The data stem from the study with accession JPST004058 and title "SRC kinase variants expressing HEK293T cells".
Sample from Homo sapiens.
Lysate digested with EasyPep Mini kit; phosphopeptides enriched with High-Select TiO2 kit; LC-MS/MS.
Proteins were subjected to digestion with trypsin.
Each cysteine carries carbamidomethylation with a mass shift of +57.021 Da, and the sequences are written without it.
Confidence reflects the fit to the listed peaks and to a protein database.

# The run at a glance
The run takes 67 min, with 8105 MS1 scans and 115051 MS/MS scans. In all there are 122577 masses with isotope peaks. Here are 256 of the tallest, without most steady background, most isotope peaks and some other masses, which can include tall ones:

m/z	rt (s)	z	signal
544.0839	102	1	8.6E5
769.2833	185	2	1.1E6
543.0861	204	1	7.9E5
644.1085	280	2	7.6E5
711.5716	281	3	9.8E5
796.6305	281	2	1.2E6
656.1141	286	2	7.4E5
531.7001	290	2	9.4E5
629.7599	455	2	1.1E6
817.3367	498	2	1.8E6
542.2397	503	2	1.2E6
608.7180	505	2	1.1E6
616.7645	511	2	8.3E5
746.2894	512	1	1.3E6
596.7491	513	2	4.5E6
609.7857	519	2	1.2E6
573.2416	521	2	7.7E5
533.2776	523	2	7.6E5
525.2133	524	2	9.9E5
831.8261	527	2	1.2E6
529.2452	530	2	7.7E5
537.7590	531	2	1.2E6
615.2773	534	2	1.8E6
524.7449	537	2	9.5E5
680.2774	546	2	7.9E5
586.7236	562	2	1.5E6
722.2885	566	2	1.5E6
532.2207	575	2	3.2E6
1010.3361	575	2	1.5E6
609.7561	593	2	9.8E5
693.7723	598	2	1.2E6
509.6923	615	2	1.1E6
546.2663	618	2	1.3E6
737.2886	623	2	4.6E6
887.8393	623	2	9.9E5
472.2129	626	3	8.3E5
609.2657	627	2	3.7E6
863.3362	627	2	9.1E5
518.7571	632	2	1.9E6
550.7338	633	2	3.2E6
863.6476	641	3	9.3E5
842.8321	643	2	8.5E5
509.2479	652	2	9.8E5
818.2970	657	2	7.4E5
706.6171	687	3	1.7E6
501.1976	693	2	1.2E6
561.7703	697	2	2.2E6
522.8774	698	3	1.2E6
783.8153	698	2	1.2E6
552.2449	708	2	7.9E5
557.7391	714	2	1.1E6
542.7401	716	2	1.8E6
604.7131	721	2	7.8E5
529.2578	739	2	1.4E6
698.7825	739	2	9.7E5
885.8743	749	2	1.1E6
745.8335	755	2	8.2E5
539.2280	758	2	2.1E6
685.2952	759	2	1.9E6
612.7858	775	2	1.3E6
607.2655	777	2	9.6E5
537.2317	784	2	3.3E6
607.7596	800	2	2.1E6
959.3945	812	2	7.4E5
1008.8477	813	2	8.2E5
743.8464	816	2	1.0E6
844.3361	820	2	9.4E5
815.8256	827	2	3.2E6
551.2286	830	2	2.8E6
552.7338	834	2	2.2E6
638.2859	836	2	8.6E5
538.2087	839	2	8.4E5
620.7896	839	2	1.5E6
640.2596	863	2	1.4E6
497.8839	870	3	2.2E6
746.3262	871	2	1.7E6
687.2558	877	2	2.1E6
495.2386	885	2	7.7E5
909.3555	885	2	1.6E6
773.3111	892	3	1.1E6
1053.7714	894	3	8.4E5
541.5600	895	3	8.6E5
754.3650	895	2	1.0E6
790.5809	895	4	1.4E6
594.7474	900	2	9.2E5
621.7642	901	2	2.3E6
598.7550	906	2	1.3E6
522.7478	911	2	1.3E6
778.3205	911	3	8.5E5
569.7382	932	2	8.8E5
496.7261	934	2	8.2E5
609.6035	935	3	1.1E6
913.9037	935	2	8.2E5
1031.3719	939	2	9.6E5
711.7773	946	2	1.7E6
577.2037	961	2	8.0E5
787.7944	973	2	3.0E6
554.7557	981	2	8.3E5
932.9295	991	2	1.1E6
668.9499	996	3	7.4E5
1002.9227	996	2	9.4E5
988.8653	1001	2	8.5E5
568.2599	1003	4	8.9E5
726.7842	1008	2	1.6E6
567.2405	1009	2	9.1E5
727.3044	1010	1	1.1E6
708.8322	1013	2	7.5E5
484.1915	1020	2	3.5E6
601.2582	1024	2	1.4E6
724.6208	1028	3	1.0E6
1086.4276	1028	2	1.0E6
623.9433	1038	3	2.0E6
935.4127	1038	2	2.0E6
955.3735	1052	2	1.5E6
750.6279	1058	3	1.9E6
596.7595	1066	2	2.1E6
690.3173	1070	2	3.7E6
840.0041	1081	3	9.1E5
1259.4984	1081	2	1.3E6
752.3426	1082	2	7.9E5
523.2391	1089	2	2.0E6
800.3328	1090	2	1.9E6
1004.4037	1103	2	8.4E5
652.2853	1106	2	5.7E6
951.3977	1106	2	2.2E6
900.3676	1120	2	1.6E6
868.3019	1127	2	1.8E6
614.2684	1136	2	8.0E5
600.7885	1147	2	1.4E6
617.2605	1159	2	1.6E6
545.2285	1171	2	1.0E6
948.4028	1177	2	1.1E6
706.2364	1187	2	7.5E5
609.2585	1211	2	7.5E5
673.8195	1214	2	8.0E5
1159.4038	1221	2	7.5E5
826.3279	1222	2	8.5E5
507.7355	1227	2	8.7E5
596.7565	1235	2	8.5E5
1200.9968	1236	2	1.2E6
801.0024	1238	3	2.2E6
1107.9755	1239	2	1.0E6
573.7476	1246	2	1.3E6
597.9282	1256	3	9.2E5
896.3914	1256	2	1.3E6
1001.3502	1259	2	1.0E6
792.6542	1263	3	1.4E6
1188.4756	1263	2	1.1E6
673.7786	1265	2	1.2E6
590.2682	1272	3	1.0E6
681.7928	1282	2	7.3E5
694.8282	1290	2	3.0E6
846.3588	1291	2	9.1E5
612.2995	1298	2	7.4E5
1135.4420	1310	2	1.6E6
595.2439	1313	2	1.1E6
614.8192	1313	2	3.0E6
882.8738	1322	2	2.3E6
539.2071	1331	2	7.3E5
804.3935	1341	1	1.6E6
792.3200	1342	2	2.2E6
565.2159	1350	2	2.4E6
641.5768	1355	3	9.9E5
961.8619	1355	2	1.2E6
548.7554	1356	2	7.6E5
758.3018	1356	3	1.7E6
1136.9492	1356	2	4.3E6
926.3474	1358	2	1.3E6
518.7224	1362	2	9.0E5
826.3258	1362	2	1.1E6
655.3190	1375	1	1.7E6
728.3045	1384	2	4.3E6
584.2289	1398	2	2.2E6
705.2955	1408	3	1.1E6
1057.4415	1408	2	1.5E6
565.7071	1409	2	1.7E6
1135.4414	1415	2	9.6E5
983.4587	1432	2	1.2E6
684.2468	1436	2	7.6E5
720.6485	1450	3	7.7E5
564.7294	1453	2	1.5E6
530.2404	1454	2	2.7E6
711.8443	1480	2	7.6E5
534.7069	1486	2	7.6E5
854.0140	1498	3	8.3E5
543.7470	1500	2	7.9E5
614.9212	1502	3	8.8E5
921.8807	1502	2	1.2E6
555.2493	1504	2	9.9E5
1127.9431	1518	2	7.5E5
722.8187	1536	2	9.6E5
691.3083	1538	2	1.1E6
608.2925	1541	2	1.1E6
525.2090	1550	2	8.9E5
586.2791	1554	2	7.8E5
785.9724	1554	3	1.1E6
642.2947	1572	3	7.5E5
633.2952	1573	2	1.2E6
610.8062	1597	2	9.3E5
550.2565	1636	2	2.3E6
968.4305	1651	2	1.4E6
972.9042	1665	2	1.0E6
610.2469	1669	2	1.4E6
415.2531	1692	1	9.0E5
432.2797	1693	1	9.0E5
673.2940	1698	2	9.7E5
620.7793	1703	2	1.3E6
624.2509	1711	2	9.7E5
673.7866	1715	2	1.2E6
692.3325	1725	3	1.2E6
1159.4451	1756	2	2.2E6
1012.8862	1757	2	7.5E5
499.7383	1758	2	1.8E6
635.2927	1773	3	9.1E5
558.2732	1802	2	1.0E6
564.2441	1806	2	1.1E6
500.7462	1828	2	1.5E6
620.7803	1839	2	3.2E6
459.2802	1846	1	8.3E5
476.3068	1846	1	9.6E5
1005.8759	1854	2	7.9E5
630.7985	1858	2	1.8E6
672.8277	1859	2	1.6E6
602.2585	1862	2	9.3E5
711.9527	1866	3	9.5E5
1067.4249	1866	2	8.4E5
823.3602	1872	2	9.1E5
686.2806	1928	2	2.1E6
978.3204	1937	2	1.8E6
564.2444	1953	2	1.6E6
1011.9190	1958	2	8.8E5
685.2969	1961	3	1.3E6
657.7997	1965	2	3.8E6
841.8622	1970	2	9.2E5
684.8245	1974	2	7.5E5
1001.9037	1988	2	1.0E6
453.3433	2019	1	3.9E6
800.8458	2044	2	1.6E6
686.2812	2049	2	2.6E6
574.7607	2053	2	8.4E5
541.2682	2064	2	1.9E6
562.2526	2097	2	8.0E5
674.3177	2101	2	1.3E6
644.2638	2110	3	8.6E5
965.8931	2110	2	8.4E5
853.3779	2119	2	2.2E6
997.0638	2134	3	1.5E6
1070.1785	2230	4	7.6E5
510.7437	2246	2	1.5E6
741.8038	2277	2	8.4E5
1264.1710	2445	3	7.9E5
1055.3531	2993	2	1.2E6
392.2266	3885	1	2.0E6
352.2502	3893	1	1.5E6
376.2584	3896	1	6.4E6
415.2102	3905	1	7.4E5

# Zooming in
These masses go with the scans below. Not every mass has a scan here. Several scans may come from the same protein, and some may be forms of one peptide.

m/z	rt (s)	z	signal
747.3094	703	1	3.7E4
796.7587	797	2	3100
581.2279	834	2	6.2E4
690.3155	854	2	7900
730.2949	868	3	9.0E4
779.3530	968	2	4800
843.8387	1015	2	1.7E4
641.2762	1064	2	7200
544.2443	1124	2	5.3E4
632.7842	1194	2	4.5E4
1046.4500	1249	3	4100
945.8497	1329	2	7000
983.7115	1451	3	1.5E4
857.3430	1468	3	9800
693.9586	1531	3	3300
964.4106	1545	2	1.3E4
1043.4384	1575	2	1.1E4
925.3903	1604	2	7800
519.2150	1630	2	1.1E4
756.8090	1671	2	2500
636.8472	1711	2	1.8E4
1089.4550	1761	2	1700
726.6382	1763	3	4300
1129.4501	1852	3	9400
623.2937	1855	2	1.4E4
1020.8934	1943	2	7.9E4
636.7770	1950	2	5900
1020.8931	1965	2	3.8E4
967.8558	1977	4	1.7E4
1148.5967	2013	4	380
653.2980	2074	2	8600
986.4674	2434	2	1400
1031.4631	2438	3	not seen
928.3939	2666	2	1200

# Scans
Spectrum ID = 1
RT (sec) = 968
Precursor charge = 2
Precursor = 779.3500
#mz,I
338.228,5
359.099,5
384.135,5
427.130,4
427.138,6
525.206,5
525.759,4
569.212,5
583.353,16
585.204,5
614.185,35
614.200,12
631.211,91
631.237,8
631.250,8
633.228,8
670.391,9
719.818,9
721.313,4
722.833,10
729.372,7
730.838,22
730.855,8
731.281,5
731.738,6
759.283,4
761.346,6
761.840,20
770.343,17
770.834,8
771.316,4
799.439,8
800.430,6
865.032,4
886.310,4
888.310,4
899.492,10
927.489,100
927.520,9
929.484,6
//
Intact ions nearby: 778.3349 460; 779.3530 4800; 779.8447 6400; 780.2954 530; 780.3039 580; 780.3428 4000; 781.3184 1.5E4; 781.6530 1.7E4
Possible sequences:
  KVQQVSEGAPY[Phospho]NGT | probable
Source protein: TELO2-interacting protein 2 (TTI2, Q6NXR4)
Marked peaks: b9 927.489 | y5 631.211 | y5-NH3 614.185 | parent-H2O^2 770.343 | b5 583.353 | a9 899.492 | b13^2 719.818 | b6 670.391 | b7 799.439 | parent-NH3^2 770.834 | y7 759.283 | y8 888.310

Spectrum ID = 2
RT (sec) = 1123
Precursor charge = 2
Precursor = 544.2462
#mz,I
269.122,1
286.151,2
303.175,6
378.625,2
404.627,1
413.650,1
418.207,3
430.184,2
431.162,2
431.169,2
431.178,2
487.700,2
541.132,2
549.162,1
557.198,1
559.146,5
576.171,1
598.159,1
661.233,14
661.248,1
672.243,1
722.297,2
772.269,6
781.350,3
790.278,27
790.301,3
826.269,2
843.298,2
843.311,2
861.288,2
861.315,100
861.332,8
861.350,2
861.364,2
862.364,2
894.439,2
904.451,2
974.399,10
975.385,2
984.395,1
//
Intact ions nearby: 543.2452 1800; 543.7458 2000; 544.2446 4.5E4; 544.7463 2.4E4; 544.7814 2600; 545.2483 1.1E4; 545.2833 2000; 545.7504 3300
Possible sequences:
  LIAEY[Phospho]DQR | secure
Source protein: RNA polymerase II elongation factor ELL (ELL, P55199)
Marked peaks: y6 861.315 | y5 790.278 | y4 661.233 | y7 974.399 | y5-H2O 772.269 | y2 303.175 | internal AEY[Phospho]D 559.146 | y3 418.207 | y7^2 487.700 | y6-H2O 843.298 | y6^2 431.162 | y2-NH3 286.151 | internal IAEY[Phospho] 557.198

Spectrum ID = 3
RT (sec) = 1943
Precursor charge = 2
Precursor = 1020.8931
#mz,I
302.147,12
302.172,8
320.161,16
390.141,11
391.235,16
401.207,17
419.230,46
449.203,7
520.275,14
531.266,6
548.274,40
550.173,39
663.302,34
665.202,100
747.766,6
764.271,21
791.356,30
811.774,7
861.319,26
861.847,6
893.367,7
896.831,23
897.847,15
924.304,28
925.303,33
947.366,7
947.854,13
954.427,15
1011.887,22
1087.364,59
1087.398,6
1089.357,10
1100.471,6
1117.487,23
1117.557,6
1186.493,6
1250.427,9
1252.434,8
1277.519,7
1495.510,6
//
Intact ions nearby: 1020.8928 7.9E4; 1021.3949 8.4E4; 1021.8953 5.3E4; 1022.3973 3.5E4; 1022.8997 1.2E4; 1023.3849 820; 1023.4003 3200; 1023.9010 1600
Possible sequences:
  FTAVEDQYYCVDCY[Phospho]K | secure
Source protein: Four and a half LIM domains protein 1 (FHL1, Q13642)
Marked peaks: y4 665.202 | y7 1087.364 | b4 419.230 | b5 548.274 | y3 550.173 | b6 663.302 | b7 791.356 | y6 924.304 | y12^2 861.319 | y13^2 896.831 | b9 1117.487 | parent-H2O^2 1011.887 | y5 764.271 | b3 320.161 | a4 391.235 | b8 954.427 | a5 520.275 | b3-H2O 302.147 | y2 390.141 | y8 1250.427 | b10 1277.519 | y11^2 811.774 | y14^2 947.366 | b9-NH3 1100.471

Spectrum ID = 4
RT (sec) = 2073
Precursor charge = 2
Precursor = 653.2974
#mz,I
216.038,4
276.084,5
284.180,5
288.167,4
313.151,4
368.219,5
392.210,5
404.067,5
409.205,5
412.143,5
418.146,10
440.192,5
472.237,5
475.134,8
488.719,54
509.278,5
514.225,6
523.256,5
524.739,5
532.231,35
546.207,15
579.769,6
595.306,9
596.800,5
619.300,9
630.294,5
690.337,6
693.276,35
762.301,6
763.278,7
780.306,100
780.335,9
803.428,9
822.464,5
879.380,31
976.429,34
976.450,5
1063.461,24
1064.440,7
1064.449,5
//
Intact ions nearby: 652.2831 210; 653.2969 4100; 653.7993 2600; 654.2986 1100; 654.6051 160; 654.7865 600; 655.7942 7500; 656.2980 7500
Possible sequences:
  ELSPVSFQY[Phospho]R | secure
Source protein: RWD domain-containing protein 4 (RWDD4, Q6NW29)
Marked peaks: y5 780.306 | y7^2 488.719 | y8^2 532.231 | y4 693.276 | y7 976.429 | y6 879.380 | y8 1063.461 | y3 546.207 | y2 418.146 | b6-H2O 595.306 | y5-NH3 763.278 | y5-H2O 762.301 | y9-H2O^2 579.769 | b4-H2O 409.205 | y6^2 440.192

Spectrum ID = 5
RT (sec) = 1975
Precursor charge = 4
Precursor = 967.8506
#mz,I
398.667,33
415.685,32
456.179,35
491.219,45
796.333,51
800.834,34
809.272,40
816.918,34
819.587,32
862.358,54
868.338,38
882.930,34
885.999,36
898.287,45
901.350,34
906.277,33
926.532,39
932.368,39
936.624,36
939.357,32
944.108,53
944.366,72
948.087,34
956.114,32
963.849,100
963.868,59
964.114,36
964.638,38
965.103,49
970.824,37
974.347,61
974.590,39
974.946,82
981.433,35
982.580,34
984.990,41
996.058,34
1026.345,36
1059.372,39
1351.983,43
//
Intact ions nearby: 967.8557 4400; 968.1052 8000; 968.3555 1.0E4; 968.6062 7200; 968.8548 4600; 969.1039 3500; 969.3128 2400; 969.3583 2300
Possible sequences:
  YQQTMGSLQPLCHSDYDEDDY[Phospho]DADCEDIDCK with an M+2 precursor | outside chance
  YQQTMGSLQPLCHSDY[Phospho]DEDDYDADCEDIDCK with an M+2 precursor | outside chance
Localization is not certain.
Source protein: Transcription initiation factor TFIID subunit 1 (TAF1, P21675), if the peptide is right
Marked peaks (first sequence): b7 796.333 | y7 939.357

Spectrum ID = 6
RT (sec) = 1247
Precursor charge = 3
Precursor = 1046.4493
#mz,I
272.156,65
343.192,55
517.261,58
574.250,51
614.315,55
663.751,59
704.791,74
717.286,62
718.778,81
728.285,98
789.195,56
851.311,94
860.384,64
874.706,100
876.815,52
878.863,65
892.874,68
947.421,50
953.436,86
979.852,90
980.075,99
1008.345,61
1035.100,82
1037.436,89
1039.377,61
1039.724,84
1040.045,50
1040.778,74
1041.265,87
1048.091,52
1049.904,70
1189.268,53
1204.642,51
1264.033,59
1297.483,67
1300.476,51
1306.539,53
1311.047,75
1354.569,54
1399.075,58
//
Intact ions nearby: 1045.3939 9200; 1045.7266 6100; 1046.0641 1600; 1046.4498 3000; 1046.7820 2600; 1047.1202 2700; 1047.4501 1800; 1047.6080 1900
Possible sequences:
  SLAASSPPPCSQPSQCPEEKPQESS[Phospho]PM[Oxidation]K | uncertain
  SLAASSPPPCSQPSQCPEEKPQES[Phospho]SPM[Oxidation]K | outside chance
Localization is not certain.
Source protein: tRNA-splicing endonuclease subunit Sen54 (TSEN54, Q7Z6J9), if the peptide is right
Marked peaks (first sequence): y22^2 1311.047 | parent-NH3^3 1040.778 | b3 272.156 | b6 517.261 | b4 343.192 | b7 614.315 | y23^2 1354.569

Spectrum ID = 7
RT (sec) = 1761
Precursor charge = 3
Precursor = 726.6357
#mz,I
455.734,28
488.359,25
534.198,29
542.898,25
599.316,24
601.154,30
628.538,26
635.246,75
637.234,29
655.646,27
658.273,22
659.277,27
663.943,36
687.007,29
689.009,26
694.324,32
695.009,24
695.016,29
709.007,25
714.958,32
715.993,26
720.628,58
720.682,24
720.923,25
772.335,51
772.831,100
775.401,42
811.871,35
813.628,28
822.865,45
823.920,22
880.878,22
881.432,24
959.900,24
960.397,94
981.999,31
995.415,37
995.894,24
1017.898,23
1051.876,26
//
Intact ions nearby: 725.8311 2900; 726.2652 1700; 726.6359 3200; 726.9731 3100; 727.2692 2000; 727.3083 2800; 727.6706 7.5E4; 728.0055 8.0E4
Possible sequences:
  STACNTPLSNFESHQNY[Phospho]K | uncertain
  STACNTPLSNFES[Phospho]HQNYK | outside chance
Localization is not certain.
Source protein: Isoleucine--tRNA ligase, cytoplasmic (IARS1, P41252), if the peptide is right
Marked peaks (first sequence): b6 635.246 | parent-H2O^3 720.628 | y12^2 772.335 | y13^2 822.865 | y16^2 995.415 | y16^3 663.943 | b5 534.198 | y15^2 959.900

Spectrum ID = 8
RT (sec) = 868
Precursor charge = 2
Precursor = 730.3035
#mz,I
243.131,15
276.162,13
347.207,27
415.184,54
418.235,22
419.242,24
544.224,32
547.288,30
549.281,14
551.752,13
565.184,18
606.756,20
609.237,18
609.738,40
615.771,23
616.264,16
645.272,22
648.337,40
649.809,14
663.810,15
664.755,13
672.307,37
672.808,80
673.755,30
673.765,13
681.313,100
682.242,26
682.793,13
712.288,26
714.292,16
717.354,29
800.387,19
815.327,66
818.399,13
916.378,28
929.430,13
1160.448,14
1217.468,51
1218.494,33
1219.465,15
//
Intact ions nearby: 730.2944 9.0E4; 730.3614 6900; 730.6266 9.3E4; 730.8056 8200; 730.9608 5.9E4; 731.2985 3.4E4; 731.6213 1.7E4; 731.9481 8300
Possible sequences:
  IEGDETS[Phospho]TEAATR | probable
Source protein: DNA-directed RNA polymerases I, II, and III subunit RPABC3 (POLR2H, P52434)
Marked peaks: parent-H3PO4^2 681.313 | y7 815.327 | b4 415.184 | y11 1217.468 | y6 648.337 | b5 544.224 | y12^2 673.755 | y5 547.288 | y7-H3PO4 717.354 | y8 916.378 | y3 347.207 | b6 645.272 | y4 418.235 | y11^2 609.237 | b7-H3PO4 714.292 | b2 243.131 | y10 1160.448 | y8-H3PO4 818.399 | y2 276.162 | y12-H2O^2 664.755

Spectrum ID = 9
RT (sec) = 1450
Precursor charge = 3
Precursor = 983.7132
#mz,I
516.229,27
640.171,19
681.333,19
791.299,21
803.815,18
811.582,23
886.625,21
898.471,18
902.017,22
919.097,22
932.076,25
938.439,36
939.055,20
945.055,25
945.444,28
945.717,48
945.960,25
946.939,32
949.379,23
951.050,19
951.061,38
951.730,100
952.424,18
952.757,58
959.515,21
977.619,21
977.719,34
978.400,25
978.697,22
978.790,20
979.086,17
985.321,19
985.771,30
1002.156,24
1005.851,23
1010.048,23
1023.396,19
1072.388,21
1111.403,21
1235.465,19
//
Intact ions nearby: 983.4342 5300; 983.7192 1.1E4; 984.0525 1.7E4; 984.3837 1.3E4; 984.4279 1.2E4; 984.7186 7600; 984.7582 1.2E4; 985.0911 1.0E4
Possible sequences: not identified

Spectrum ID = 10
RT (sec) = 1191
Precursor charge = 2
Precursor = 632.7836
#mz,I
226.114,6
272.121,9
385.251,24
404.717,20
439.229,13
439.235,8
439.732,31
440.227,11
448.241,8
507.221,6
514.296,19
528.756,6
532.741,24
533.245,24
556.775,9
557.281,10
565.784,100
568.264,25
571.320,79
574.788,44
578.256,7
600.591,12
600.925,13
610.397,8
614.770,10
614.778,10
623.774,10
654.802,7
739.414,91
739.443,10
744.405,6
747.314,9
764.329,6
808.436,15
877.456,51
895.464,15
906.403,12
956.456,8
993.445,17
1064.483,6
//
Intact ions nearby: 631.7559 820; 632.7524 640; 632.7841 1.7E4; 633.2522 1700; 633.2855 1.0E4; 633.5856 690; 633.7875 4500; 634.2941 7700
Possible sequences:
  EAASS[Phospho]PAGEPLR | secure
Source protein: NAD-dependent protein deacetylase sirtuin-1 (SIRT1, Q96EB6)
Marked peaks: y7 739.414 | y5 571.320 | y11^2 568.264 | y3 385.251 | y10^2 M+1 533.245 | y10^2 532.741 | y8-H3PO4^2 404.717 | y4 514.296 | y9 993.445 | y8-H3PO4 808.436 | y9-H3PO4 895.464 | y8 906.403 | parent-H2O^2 623.774 | b3 272.121 | y9-H3PO4^2 448.241 | y10 1064.483

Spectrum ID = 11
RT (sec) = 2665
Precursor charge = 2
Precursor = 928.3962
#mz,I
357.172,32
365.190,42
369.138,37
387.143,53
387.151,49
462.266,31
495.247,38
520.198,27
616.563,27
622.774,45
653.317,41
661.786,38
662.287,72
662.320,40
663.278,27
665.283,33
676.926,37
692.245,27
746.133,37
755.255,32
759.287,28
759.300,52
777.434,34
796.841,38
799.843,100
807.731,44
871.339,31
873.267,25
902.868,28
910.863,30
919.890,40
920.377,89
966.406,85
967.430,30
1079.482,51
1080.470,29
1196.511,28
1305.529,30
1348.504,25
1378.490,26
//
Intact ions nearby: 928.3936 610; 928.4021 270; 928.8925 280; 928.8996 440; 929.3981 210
Possible sequences:
  EQEFQDIY[Phospho]NFVESK | favoured
  EQEFQDIYNFVES[Phospho]K | outside chance
Localization is not certain.
Source protein: Origin recognition complex subunit 1 (ORC1, Q13415)
Marked peaks (first sequence): y12^2 799.843 | y7 966.406 | b6-H2O 759.300 | y8 1079.482 | b3 387.151 | y10^2 661.786 | b3-H2O 369.138

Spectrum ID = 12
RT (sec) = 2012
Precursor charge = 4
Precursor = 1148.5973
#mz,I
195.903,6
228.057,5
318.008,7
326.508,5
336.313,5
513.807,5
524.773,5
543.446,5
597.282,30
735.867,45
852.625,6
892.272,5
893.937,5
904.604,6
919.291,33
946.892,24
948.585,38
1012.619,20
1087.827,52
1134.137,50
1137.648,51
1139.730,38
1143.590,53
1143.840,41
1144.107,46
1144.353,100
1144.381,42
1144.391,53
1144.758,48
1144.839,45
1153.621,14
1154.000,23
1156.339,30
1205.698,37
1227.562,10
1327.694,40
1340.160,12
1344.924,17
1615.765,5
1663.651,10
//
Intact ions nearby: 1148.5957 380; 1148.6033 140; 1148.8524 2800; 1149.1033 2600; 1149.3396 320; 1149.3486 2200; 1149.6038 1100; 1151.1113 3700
Possible sequences: no confident match

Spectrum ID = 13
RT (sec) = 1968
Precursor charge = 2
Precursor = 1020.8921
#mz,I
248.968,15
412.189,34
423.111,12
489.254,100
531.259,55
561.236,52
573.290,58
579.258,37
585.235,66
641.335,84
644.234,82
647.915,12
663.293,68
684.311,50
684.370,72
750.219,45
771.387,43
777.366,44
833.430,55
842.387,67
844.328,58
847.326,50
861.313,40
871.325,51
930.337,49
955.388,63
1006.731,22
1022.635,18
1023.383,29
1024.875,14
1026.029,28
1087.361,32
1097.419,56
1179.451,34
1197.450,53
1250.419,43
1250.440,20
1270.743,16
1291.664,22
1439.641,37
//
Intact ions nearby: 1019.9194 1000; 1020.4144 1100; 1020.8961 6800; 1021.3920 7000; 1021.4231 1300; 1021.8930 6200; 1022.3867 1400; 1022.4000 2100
Same precursor as scan 3 and at about the same time. A modification may sit on another residue here, which would move the fragments between the two sites. Recurring here: scan 3's b6, y7, y8 and y12^2.
Possible sequences:
  FTAVEDQYY[Phospho]CVDCYK | probable
  FTAVEDQY[Phospho]YCVDCYK | outside chance
Localization is not certain.
Source protein: Four and a half LIM domains protein 1 (FHL1, Q13642)
Marked peaks (first sequence): b6 663.293 | y4 585.235 | y6 844.328 | b9 1197.450 | y5 684.311 | y8 1250.419 | y12^2 861.313 | b9-H2O 1179.451 | y7 1087.361

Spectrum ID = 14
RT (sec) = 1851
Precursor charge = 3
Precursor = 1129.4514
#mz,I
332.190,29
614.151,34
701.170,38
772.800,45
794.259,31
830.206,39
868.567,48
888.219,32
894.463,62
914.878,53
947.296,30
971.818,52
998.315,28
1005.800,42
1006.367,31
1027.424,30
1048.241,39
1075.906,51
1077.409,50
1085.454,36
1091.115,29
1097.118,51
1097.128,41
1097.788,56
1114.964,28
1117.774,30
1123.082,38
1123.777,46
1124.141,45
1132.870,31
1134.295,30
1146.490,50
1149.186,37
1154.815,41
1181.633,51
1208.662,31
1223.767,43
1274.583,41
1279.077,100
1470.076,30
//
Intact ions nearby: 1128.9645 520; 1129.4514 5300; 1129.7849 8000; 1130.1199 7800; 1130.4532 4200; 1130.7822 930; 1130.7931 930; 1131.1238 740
Possible sequences:
  ESDS[Phospho]DSEGPIQYRDEEDEDESYQSALANK | outside chance
  ES[Phospho]DSDSEGPIQYRDEEDEDESYQSALANK | outside chance
  ESDSDS[Phospho]EGPIQYRDEEDEDESYQSALANK | outside chance
Localization is not certain.
Source protein: Phosphatase and actin regulator 4 (PHACTR4, Q8IZ21), if the peptide is right
Marked peaks (first sequence): y22^2 1279.077 | y8 894.463 | parent-NH3^3 1123.777 | b13^2 772.800 | b7 830.206 | b6 701.170 | y3 332.190

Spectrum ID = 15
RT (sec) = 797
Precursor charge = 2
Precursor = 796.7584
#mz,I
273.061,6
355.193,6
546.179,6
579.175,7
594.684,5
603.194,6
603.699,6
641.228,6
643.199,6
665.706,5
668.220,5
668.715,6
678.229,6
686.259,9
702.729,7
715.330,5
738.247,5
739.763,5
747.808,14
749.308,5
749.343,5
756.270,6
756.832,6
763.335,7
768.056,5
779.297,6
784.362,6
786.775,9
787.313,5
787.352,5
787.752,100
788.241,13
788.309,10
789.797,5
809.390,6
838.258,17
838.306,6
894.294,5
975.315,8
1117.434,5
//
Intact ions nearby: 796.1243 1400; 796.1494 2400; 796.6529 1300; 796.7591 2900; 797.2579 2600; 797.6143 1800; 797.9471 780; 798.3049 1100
Possible sequences:
  EEEDDHMEY[Phospho]CR | probable
Source protein: Chromodomain-helicase-DNA-binding protein 3 (CHD3, Q12873)
Marked peaks: parent-H2O^2 787.752 | y5 838.258 | parent-NH3^2 788.241 | y6 975.315 | y8^2 M+1 603.699 | y8^2 603.194 | y8-NH3^2 594.684

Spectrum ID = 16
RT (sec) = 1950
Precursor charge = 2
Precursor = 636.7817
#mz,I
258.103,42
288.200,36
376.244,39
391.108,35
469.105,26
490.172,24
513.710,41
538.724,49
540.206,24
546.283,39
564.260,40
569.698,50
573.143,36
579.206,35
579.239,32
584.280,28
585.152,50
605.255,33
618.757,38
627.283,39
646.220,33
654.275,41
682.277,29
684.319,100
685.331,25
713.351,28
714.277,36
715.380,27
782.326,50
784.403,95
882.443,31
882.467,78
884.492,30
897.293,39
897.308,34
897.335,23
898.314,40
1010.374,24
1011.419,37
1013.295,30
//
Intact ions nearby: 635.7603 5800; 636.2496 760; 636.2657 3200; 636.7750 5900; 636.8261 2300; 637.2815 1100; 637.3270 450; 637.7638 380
Possible sequences:
  FY[Phospho]VVTYTGDK | probable
Source protein: Chromodomain-helicase-DNA-binding protein 3 (CHD3, Q12873) (or a close relative)
Marked peaks: y6 684.319 | y8 882.467 | b8 1011.419 | b2 391.108 | b3 490.172

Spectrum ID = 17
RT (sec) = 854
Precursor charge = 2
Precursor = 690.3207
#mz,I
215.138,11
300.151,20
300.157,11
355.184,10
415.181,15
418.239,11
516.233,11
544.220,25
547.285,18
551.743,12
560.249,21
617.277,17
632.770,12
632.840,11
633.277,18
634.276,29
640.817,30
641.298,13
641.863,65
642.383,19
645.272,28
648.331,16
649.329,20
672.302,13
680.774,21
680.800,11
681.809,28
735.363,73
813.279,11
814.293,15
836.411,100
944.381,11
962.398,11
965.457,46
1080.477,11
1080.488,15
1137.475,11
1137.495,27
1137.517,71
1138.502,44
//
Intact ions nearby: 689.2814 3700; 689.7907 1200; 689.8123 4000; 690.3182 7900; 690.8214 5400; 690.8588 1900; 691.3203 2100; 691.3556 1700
Compared with scan 8, the neutral mass is about 79.97 Da lighter. Recurring here: scan 8's b4, b5, b6, y4, y5 and y6. Moved by the same mass: that scan's y7 to 735.363, y8 to 836.411, y10 to 1080.477, y11 to 1137.495.
Possible sequences:
  IEGDETSTEAATR | secure
Source protein: DNA-directed RNA polymerases I, II, and III subunit RPABC3 (POLR2H, P52434)
Marked peaks: y8 836.411 | y7 735.363 | y9 965.457 | b6 645.272 | parent-NH3^2 681.809 | y11 1137.495 | b5 544.220 | y11-H2O^2 560.249 | y5 547.285 | a6 617.277 | y6 648.331 | b4 415.181 | a2 215.138 | b9 962.398 | a5 516.233 | y4 418.239 | y10 1080.477 | b3 300.157 | b9-H2O 944.381

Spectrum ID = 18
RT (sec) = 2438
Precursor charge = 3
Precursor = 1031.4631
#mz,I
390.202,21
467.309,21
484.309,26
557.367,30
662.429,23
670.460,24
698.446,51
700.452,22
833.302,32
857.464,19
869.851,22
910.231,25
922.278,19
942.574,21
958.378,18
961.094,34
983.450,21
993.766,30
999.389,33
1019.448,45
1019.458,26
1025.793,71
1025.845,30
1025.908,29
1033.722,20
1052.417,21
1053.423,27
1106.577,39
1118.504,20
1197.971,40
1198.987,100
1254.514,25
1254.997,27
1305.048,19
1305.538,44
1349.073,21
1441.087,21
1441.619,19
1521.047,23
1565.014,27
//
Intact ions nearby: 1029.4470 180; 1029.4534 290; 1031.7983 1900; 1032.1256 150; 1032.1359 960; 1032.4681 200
Possible sequences:
  LVIASTLYEDGTLDDGEY[Phospho]NPTDDRPSR | outside chance
  LVIASTLY[Phospho]EDGTLDDGEYNPTDDRPSR | outside chance
Localization is not certain.
Source protein: DNA-directed RNA polymerases I, II, and III subunit RPABC3 (POLR2H, P52434), if the peptide is right
Marked peaks (first sequence): parent-NH3^3 1025.793 | b7 698.446 | y20^2 1197.971 | y26^3 993.766 | b5 484.309 | y21^2 1254.514 | y22^2 1305.048

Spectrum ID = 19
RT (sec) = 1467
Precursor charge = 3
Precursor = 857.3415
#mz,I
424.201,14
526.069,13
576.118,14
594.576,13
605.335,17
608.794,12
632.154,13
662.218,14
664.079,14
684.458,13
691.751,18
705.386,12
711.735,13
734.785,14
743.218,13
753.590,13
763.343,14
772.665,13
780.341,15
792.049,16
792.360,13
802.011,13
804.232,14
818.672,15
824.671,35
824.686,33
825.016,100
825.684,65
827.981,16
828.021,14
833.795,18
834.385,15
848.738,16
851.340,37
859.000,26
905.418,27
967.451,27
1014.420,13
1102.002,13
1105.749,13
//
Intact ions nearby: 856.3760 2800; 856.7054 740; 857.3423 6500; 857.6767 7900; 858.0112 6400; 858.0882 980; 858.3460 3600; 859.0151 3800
Possible sequences:
  SSESS[Phospho]PNHS[Phospho]LHNEVADDSQLEK | outside chance
  SSES[Phospho]S[Phospho]PNHSLHNEVADDSQLEK | outside chance
  S[Phospho]SESS[Phospho]PNHSLHNEVADDSQLEK | outside chance
  SS[Phospho]ESS[Phospho]PNHSLHNEVADDSQLEK | outside chance
Localization is not certain.
Source protein: Kinase D-interacting substrate of 220 kDa (KIDINS220, Q9ULH0), if the peptide is right
Marked peaks (first sequence): parent-H2O^3 851.340 | parent-H3PO4^3 824.686 | y8 905.418 | y7 834.385 | b13-H3PO4^2 734.785 | b11^2 662.218

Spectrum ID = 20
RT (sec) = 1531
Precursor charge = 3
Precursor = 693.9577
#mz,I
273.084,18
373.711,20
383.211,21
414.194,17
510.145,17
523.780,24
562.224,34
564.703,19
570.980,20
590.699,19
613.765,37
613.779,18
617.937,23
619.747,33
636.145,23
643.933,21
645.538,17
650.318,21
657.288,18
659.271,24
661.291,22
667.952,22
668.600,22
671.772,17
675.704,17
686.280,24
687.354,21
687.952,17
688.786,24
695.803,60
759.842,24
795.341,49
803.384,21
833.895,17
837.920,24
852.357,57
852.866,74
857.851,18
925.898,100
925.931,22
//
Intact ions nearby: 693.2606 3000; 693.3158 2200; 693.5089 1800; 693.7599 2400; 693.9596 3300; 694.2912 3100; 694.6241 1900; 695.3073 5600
Possible sequences:
  NDFNAEYSEY[Phospho]RDLHAR | favoured
  NDFNAEY[Phospho]SEYRDLHAR | outside chance
Localization is not certain.
Source protein: RNA polymerase II elongation factor ELL (ELL, P55199)
Marked peaks (first sequence): y14^2 925.898 | y13^2 M+1 852.866 | y13^2 852.357 | y12^2 795.341 | y9^2 613.765 | b5 562.224 | parent-H3PO4^3 661.291 | y3 383.211 | parent-H2O^3 687.952

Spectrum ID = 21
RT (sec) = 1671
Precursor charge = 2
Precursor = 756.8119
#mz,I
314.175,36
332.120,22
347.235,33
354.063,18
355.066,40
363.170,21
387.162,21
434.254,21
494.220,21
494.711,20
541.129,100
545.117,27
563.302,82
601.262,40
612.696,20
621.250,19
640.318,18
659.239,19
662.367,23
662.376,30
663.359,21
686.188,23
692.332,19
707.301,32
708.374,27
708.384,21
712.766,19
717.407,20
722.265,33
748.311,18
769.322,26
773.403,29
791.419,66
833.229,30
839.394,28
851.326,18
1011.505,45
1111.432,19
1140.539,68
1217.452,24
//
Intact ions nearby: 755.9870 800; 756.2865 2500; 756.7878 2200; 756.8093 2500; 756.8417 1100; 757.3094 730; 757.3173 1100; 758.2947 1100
Possible sequences:
  EY[Phospho]EGYEVESSLK | secure
Source protein: Melanoma inhibitory activity protein 2 (MIA2, Q96PC5) (or a close relative)
Marked peaks: b4-H2O 541.129 | y5 563.302 | y10 1140.539 | y7 791.419 | y9 1011.505 | b2-H2O 355.066 | y3 347.235 | b6-H2O 833.229 | y6 662.376 | y7-H2O 773.403 | y4 434.254 | parent-NH3^2 748.311

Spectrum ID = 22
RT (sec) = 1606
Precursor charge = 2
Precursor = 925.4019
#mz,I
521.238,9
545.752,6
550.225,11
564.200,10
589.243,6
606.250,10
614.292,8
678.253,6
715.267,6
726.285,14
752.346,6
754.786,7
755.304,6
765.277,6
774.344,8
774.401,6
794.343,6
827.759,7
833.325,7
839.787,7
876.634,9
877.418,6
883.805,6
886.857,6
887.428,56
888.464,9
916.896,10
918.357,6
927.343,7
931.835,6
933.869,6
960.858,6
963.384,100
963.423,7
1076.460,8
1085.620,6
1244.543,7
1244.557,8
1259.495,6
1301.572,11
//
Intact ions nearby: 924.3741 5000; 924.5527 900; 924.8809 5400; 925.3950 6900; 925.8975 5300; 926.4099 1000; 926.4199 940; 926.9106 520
Possible sequences:
  FSDQAGPAIPTSNSY[Phospho]SK | probable
Source protein: a variant or close relative of Serine/threonine-protein kinase MARK2 (MARK2, Q7KZI7)
Marked peaks: y8 963.384 | b9 887.428 | y12 1301.572 | parent-NH3^2 916.896 | y4 564.200 | b6 606.250 | b8 774.344 | y11 1244.557 | y9 1076.460 | y5 678.253 | y6 765.277

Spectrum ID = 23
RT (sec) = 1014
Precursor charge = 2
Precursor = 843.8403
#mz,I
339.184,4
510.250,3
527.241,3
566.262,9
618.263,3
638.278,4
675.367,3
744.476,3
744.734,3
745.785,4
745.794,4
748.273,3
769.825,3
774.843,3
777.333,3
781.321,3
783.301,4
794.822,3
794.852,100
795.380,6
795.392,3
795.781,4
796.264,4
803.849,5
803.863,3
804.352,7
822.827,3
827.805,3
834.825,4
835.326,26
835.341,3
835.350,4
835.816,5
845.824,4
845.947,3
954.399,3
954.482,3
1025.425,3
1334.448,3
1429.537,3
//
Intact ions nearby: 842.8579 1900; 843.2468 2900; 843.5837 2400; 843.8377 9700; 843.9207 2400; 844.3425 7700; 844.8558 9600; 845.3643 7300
Possible sequences:
  NQGGYDRYS[Phospho]GGNYR | uncertain
  NQGGY[Phospho]DRYSGGNYR | outside chance
Localization is not certain.
Source protein: RNA-binding protein 3 (RBM3, P98179), if the peptide is right
Marked peaks (first sequence): parent-H3PO4^2 794.852 | parent-NH3^2 835.326 | y5 566.262 | parent-H2O^2 834.825 | b8 954.399 | b13-NH3^2 748.273

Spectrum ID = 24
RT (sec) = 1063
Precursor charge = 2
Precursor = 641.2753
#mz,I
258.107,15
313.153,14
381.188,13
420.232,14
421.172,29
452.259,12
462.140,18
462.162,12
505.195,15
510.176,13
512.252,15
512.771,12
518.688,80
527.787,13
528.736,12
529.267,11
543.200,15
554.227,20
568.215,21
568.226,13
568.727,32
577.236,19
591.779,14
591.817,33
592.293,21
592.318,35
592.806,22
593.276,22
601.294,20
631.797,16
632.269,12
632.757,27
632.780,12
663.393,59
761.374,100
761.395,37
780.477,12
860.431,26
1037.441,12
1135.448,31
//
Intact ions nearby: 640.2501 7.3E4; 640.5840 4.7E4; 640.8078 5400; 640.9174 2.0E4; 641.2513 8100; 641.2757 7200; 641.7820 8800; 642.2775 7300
Possible sequences:
  KGNY[Phospho]HY[Phospho]LVK | probable
Source protein: Chromodomain-helicase-DNA-binding protein 3 (CHD3, Q12873)
Marked peaks: b7^2 518.688 | y8-NH3^2 568.727 | b8 1135.448 | parent-NH3^2 632.757 | parent-H3PO4^2 592.293 | y8^2 577.236 | b6^2 462.140 | b4 543.200 | b7-NH3^2 510.176 | b8^2 568.226 | parent-H2O^2 632.269

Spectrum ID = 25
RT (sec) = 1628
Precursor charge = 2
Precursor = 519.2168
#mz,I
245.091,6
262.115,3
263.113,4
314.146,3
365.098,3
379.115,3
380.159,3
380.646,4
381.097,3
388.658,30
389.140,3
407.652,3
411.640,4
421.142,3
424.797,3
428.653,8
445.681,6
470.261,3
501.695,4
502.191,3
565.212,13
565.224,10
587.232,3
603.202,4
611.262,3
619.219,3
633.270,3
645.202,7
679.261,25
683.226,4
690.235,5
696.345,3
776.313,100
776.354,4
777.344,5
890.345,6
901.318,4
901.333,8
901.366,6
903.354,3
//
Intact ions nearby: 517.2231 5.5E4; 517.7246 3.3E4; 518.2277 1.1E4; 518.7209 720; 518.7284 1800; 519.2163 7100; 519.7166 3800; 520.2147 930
Possible sequences:
  FNPNFY[Phospho]R | secure
Source protein: Ubiquitin-conjugating enzyme E2 Z (UBE2Z, Q9H832)
Marked peaks: y5 776.313 | y5^2 388.658 | y4 679.261 | y3 565.212 | y6 890.345 | b2-NH3 245.091 | y6^2 445.681 | b2 262.115

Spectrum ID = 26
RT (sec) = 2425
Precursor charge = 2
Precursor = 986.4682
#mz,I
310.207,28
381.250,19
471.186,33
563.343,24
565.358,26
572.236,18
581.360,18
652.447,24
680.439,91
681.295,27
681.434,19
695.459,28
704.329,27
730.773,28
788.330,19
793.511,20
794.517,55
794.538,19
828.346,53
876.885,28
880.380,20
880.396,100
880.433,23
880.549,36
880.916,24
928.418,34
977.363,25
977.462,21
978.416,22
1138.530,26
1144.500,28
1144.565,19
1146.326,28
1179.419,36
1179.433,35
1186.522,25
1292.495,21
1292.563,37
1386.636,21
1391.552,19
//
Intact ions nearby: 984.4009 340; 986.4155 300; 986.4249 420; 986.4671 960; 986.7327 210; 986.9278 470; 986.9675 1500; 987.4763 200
Possible sequences:
  VLPASLVISDDY[Phospho]QTENK | secure
Source protein: TELO2-interacting protein 2 (TTI2, Q6NXR4)
Marked peaks: y15^2 880.396 | b7 680.439 | b9 880.549 | y9 1179.419 | y16-NH3^2 928.418 | b3 310.207 | y7 977.363 | y10 1292.495 | parent-H2O^2 977.462 | b8 793.511 | b4 381.250 | y11 1391.552 | b6 581.360

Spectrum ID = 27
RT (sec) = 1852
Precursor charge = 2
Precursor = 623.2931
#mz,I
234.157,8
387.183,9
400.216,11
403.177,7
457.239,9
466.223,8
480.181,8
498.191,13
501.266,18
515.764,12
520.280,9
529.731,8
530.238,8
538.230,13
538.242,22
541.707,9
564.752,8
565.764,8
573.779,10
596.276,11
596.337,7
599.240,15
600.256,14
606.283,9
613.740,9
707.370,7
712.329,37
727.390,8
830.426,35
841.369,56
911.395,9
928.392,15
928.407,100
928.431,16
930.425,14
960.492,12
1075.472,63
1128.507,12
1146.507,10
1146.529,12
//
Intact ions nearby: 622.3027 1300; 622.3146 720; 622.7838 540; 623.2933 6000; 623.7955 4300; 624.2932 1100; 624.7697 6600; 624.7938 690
Possible sequences:
  VAFSEITS[Phospho]PSK | uncertain
  VAFSEITSPS[Phospho]K | uncertain
Localization is not certain.
Source protein: Origin recognition complex subunit 1 (ORC1, Q13415)
Marked peaks (first sequence): y8 928.407 | y9 1075.472 | y7 841.369 | y6 712.329 | y8-H3PO4 830.426 | y9^2 538.242 | y5-H3PO4 501.266 | y5 599.240 | y4 498.191 | y10-H2O 1128.507 | y4-H3PO4 400.216 | y10 1146.507 | y9-NH3^2 M+1 530.238 | y10-H2O^2 564.752 | y4-H2O 480.181 | y9-NH3^2 529.731

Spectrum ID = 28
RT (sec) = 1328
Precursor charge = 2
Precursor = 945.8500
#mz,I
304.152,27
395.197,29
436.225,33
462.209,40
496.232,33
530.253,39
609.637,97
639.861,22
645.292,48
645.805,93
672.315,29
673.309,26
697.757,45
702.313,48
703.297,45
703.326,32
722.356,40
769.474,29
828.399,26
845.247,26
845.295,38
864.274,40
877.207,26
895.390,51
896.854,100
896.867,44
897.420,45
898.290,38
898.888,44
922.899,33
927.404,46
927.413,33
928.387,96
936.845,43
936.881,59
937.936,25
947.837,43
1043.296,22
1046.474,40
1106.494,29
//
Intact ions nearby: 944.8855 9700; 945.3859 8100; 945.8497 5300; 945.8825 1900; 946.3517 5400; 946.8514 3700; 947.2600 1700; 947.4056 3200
Possible sequences:
  YY[Phospho]DS[Phospho]RPGGYGYGYGR | uncertain
Source protein: RNA-binding protein 3 (RBM3, P98179), if the peptide is right
Marked peaks: parent-H3PO4^2 896.854 | parent-H2O^2 936.845 | y10 1046.474 | y3 395.197 | y6 672.315

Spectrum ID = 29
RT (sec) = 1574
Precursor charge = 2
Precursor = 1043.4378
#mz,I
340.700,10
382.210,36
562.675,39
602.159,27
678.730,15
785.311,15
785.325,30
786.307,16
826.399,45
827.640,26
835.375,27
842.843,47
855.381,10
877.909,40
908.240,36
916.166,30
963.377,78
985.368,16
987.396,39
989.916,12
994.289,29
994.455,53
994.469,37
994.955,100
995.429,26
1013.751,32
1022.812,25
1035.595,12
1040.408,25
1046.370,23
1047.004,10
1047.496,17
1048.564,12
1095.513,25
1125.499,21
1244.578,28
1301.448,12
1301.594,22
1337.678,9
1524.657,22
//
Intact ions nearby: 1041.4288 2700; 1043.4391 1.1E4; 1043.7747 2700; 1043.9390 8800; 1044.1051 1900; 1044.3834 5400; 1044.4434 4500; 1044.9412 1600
Possible sequences:
  RFS[Phospho]DQAGPAIPTSNSY[Phospho]SK | uncertain
Source protein: a variant or close relative of Serine/threonine-protein kinase MARK2 (MARK2, Q7KZI7), if the peptide is right
Marked peaks: parent-H3PO4^2 M+1 994.955 | y8 963.377 | parent-H3PO4^2 994.455 | y11 1244.578 | y12 1301.594 | b6 785.311

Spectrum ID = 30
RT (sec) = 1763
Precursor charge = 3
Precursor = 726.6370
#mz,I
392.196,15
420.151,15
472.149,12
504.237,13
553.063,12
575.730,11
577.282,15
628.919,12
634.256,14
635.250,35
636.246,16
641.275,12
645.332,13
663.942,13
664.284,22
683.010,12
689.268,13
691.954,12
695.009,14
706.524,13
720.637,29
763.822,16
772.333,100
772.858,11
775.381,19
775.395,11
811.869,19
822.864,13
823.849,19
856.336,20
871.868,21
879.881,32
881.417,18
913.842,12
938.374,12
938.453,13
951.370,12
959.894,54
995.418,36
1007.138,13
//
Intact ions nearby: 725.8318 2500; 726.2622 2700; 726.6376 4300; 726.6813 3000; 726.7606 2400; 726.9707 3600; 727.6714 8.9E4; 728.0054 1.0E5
Possible sequences:
  STACNTPLSNFESHQNY[Phospho]K | probable
Source protein: Isoleucine--tRNA ligase, cytoplasmic (IARS1, P41252)
Marked peaks: y12^2 772.333 | y15^2 959.894 | y16^2 995.418 | b6 635.250 | y14^2 879.881 | parent-H2O^3 720.637 | y6 856.336 | y12-NH3^2 763.822 | b4 420.151 | y16^3 663.942 | y13^2 822.864 | y15-NH3^2 951.370

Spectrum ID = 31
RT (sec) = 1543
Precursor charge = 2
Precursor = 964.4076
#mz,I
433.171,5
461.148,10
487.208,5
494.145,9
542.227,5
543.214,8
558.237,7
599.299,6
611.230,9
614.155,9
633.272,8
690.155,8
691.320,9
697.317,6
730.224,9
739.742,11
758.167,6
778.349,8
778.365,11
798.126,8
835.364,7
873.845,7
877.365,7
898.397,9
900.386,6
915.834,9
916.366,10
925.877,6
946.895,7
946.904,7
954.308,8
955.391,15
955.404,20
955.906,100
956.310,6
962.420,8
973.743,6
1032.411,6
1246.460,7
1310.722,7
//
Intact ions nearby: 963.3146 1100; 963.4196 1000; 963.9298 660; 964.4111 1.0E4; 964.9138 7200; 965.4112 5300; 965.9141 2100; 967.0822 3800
Possible sequences:
  EEDSSVIHY[Phospho]DNEAIAR | uncertain
Source protein: Chromodomain-helicase-DNA-binding protein 3 (CHD3, Q12873), if the peptide is right
Marked peaks: parent-NH3^2 955.906 | parent-H2O^2 955.404 | b4 461.148 | y14^2 835.364 | b15^2 877.365

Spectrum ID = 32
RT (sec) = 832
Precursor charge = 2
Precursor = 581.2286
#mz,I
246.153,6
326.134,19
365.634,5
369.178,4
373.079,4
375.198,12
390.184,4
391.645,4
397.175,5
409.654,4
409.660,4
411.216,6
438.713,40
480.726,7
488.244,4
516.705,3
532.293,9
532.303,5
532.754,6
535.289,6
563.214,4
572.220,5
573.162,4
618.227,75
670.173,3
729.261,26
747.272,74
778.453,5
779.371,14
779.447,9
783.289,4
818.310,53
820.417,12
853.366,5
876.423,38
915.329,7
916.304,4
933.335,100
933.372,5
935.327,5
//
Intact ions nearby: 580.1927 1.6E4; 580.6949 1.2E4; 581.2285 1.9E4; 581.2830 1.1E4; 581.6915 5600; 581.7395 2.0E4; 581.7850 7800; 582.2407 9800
Possible sequences:
  EVDAEY[Phospho]EAR | secure
Source protein: ADP-ribosylation factor GTPase-activating protein 2 (ARFGAP2, Q8N6H7)
Marked peaks: y7 933.335 | y4 618.227 | y5 747.272 | y6 818.310 | y5-H2O 729.261 | b3-H2O 326.134 | y3 375.198 | y7-H2O 915.329 | y2 246.153 | b4-H2O 397.175 | parent-H2O^2 572.220 | b7 916.304 | internal EY[Phospho] 373.079 | internal AEY[Phospho]E 573.162 | y6^2 409.660 | y8^2 516.705

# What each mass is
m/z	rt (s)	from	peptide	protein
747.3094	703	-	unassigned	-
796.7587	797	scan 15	EEEDDHMEY[Phospho]CR	CHD3
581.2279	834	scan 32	EVDAEY[Phospho]EAR	ARFGAP2
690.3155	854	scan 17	IEGDETSTEAATR	POLR2H
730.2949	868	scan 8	IEGDETS[Phospho]TEAATR	POLR2H
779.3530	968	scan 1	KVQQVSEGAPY[Phospho]NGT	TTI2
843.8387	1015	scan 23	NQGGYDRYS[Phospho]GGNYR (only a guess)	RBM3, if the peptide is right
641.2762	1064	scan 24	KGNY[Phospho]HY[Phospho]LVK	CHD3
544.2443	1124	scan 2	LIAEY[Phospho]DQR	ELL
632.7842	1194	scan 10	EAASS[Phospho]PAGEPLR	SIRT1
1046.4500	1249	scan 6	SLAASSPPPCSQPSQCPEEKPQESS[Phospho]PM[Oxidation]K (only a guess)	TSEN54, if the peptide is right
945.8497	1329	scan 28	YY[Phospho]DS[Phospho]RPGGYGYGYGR (uncertain)	RBM3, if the peptide is right
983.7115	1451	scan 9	unassigned	-
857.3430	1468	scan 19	SSESS[Phospho]PNHS[Phospho]LHNEVADDSQLEK (only a guess)	KIDINS220, if the peptide is right
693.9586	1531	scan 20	NDFNAEYSEY[Phospho]RDLHAR (site uncertain)	ELL
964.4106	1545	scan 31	EEDSSVIHY[Phospho]DNEAIAR (uncertain)	CHD3, if the peptide is right
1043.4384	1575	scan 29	RFS[Phospho]DQAGPAIPTSNSY[Phospho]SK (only a guess)	a variant or close relative of MARK2, if the peptide is right
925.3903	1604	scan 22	FSDQAGPAIPTSNSY[Phospho]SK	a variant or close relative of MARK2
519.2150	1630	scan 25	FNPNFY[Phospho]R	UBE2Z
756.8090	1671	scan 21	EY[Phospho]EGYEVESSLK	MIA2 (or a close relative)
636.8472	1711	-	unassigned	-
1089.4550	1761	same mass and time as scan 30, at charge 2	STACNTPLSNFESHQNY[Phospho]K	IARS1
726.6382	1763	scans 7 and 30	STACNTPLSNFESHQNY[Phospho]K	IARS1
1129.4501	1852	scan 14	ESDS[Phospho]DSEGPIQYRDEEDEDESYQSALANK (only a guess)	PHACTR4, if the peptide is right
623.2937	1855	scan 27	VAFSEITS[Phospho]PSK (site uncertain)	ORC1
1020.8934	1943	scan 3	FTAVEDQYYCVDCY[Phospho]K	FHL1
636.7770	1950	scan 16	FY[Phospho]VVTYTGDK	CHD3 (or a close relative)
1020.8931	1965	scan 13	FTAVEDQYY[Phospho]CVDCYK (site uncertain)	FHL1
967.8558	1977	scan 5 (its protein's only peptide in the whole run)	YQQTMGSLQPLCHSDYDEDDY[Phospho]DADCEDIDCK with an M+2 precursor (only a guess)	TAF1, if the peptide is right (rests on one peptide)
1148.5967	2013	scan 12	unassigned	-
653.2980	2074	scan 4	ELSPVSFQY[Phospho]R	RWDD4
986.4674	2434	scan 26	VLPASLVISDDY[Phospho]QTENK	TTI2
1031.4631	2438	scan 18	LVIASTLYEDGTLDDGEY[Phospho]NPTDDRPSR (only a guess)	POLR2H, if the peptide is right
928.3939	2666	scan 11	EQEFQDIY[Phospho]NFVESK (site uncertain)	ORC1

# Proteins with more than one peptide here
- Scans 1 and 26: 2 peptides of TELO2-interacting protein 2 (TTI2, Q6NXR4). These scans cover residues 248-264 and 495-508 of its 508 residues.
- Scans 2 and 20: 2 peptides of RNA polymerase II elongation factor ELL (ELL, P55199). These scans cover residues 527-542 and 608-615 of its 621 residues.
- Scans 11 and 27: 2 peptides of Origin recognition complex subunit 1 (ORC1, Q13415). These scans cover residues 266-276 and 508-521 of its 861 residues.
- Scans 15, 16 and 24: 3 peptides of Chromodomain-helicase-DNA-binding protein 3 (CHD3, Q12873). These scans cover residues 450-460, 644-652 and 811-820 of its 2000 residues. 1 of the peptides could also come from a close relative. Scan 31 may belong here too.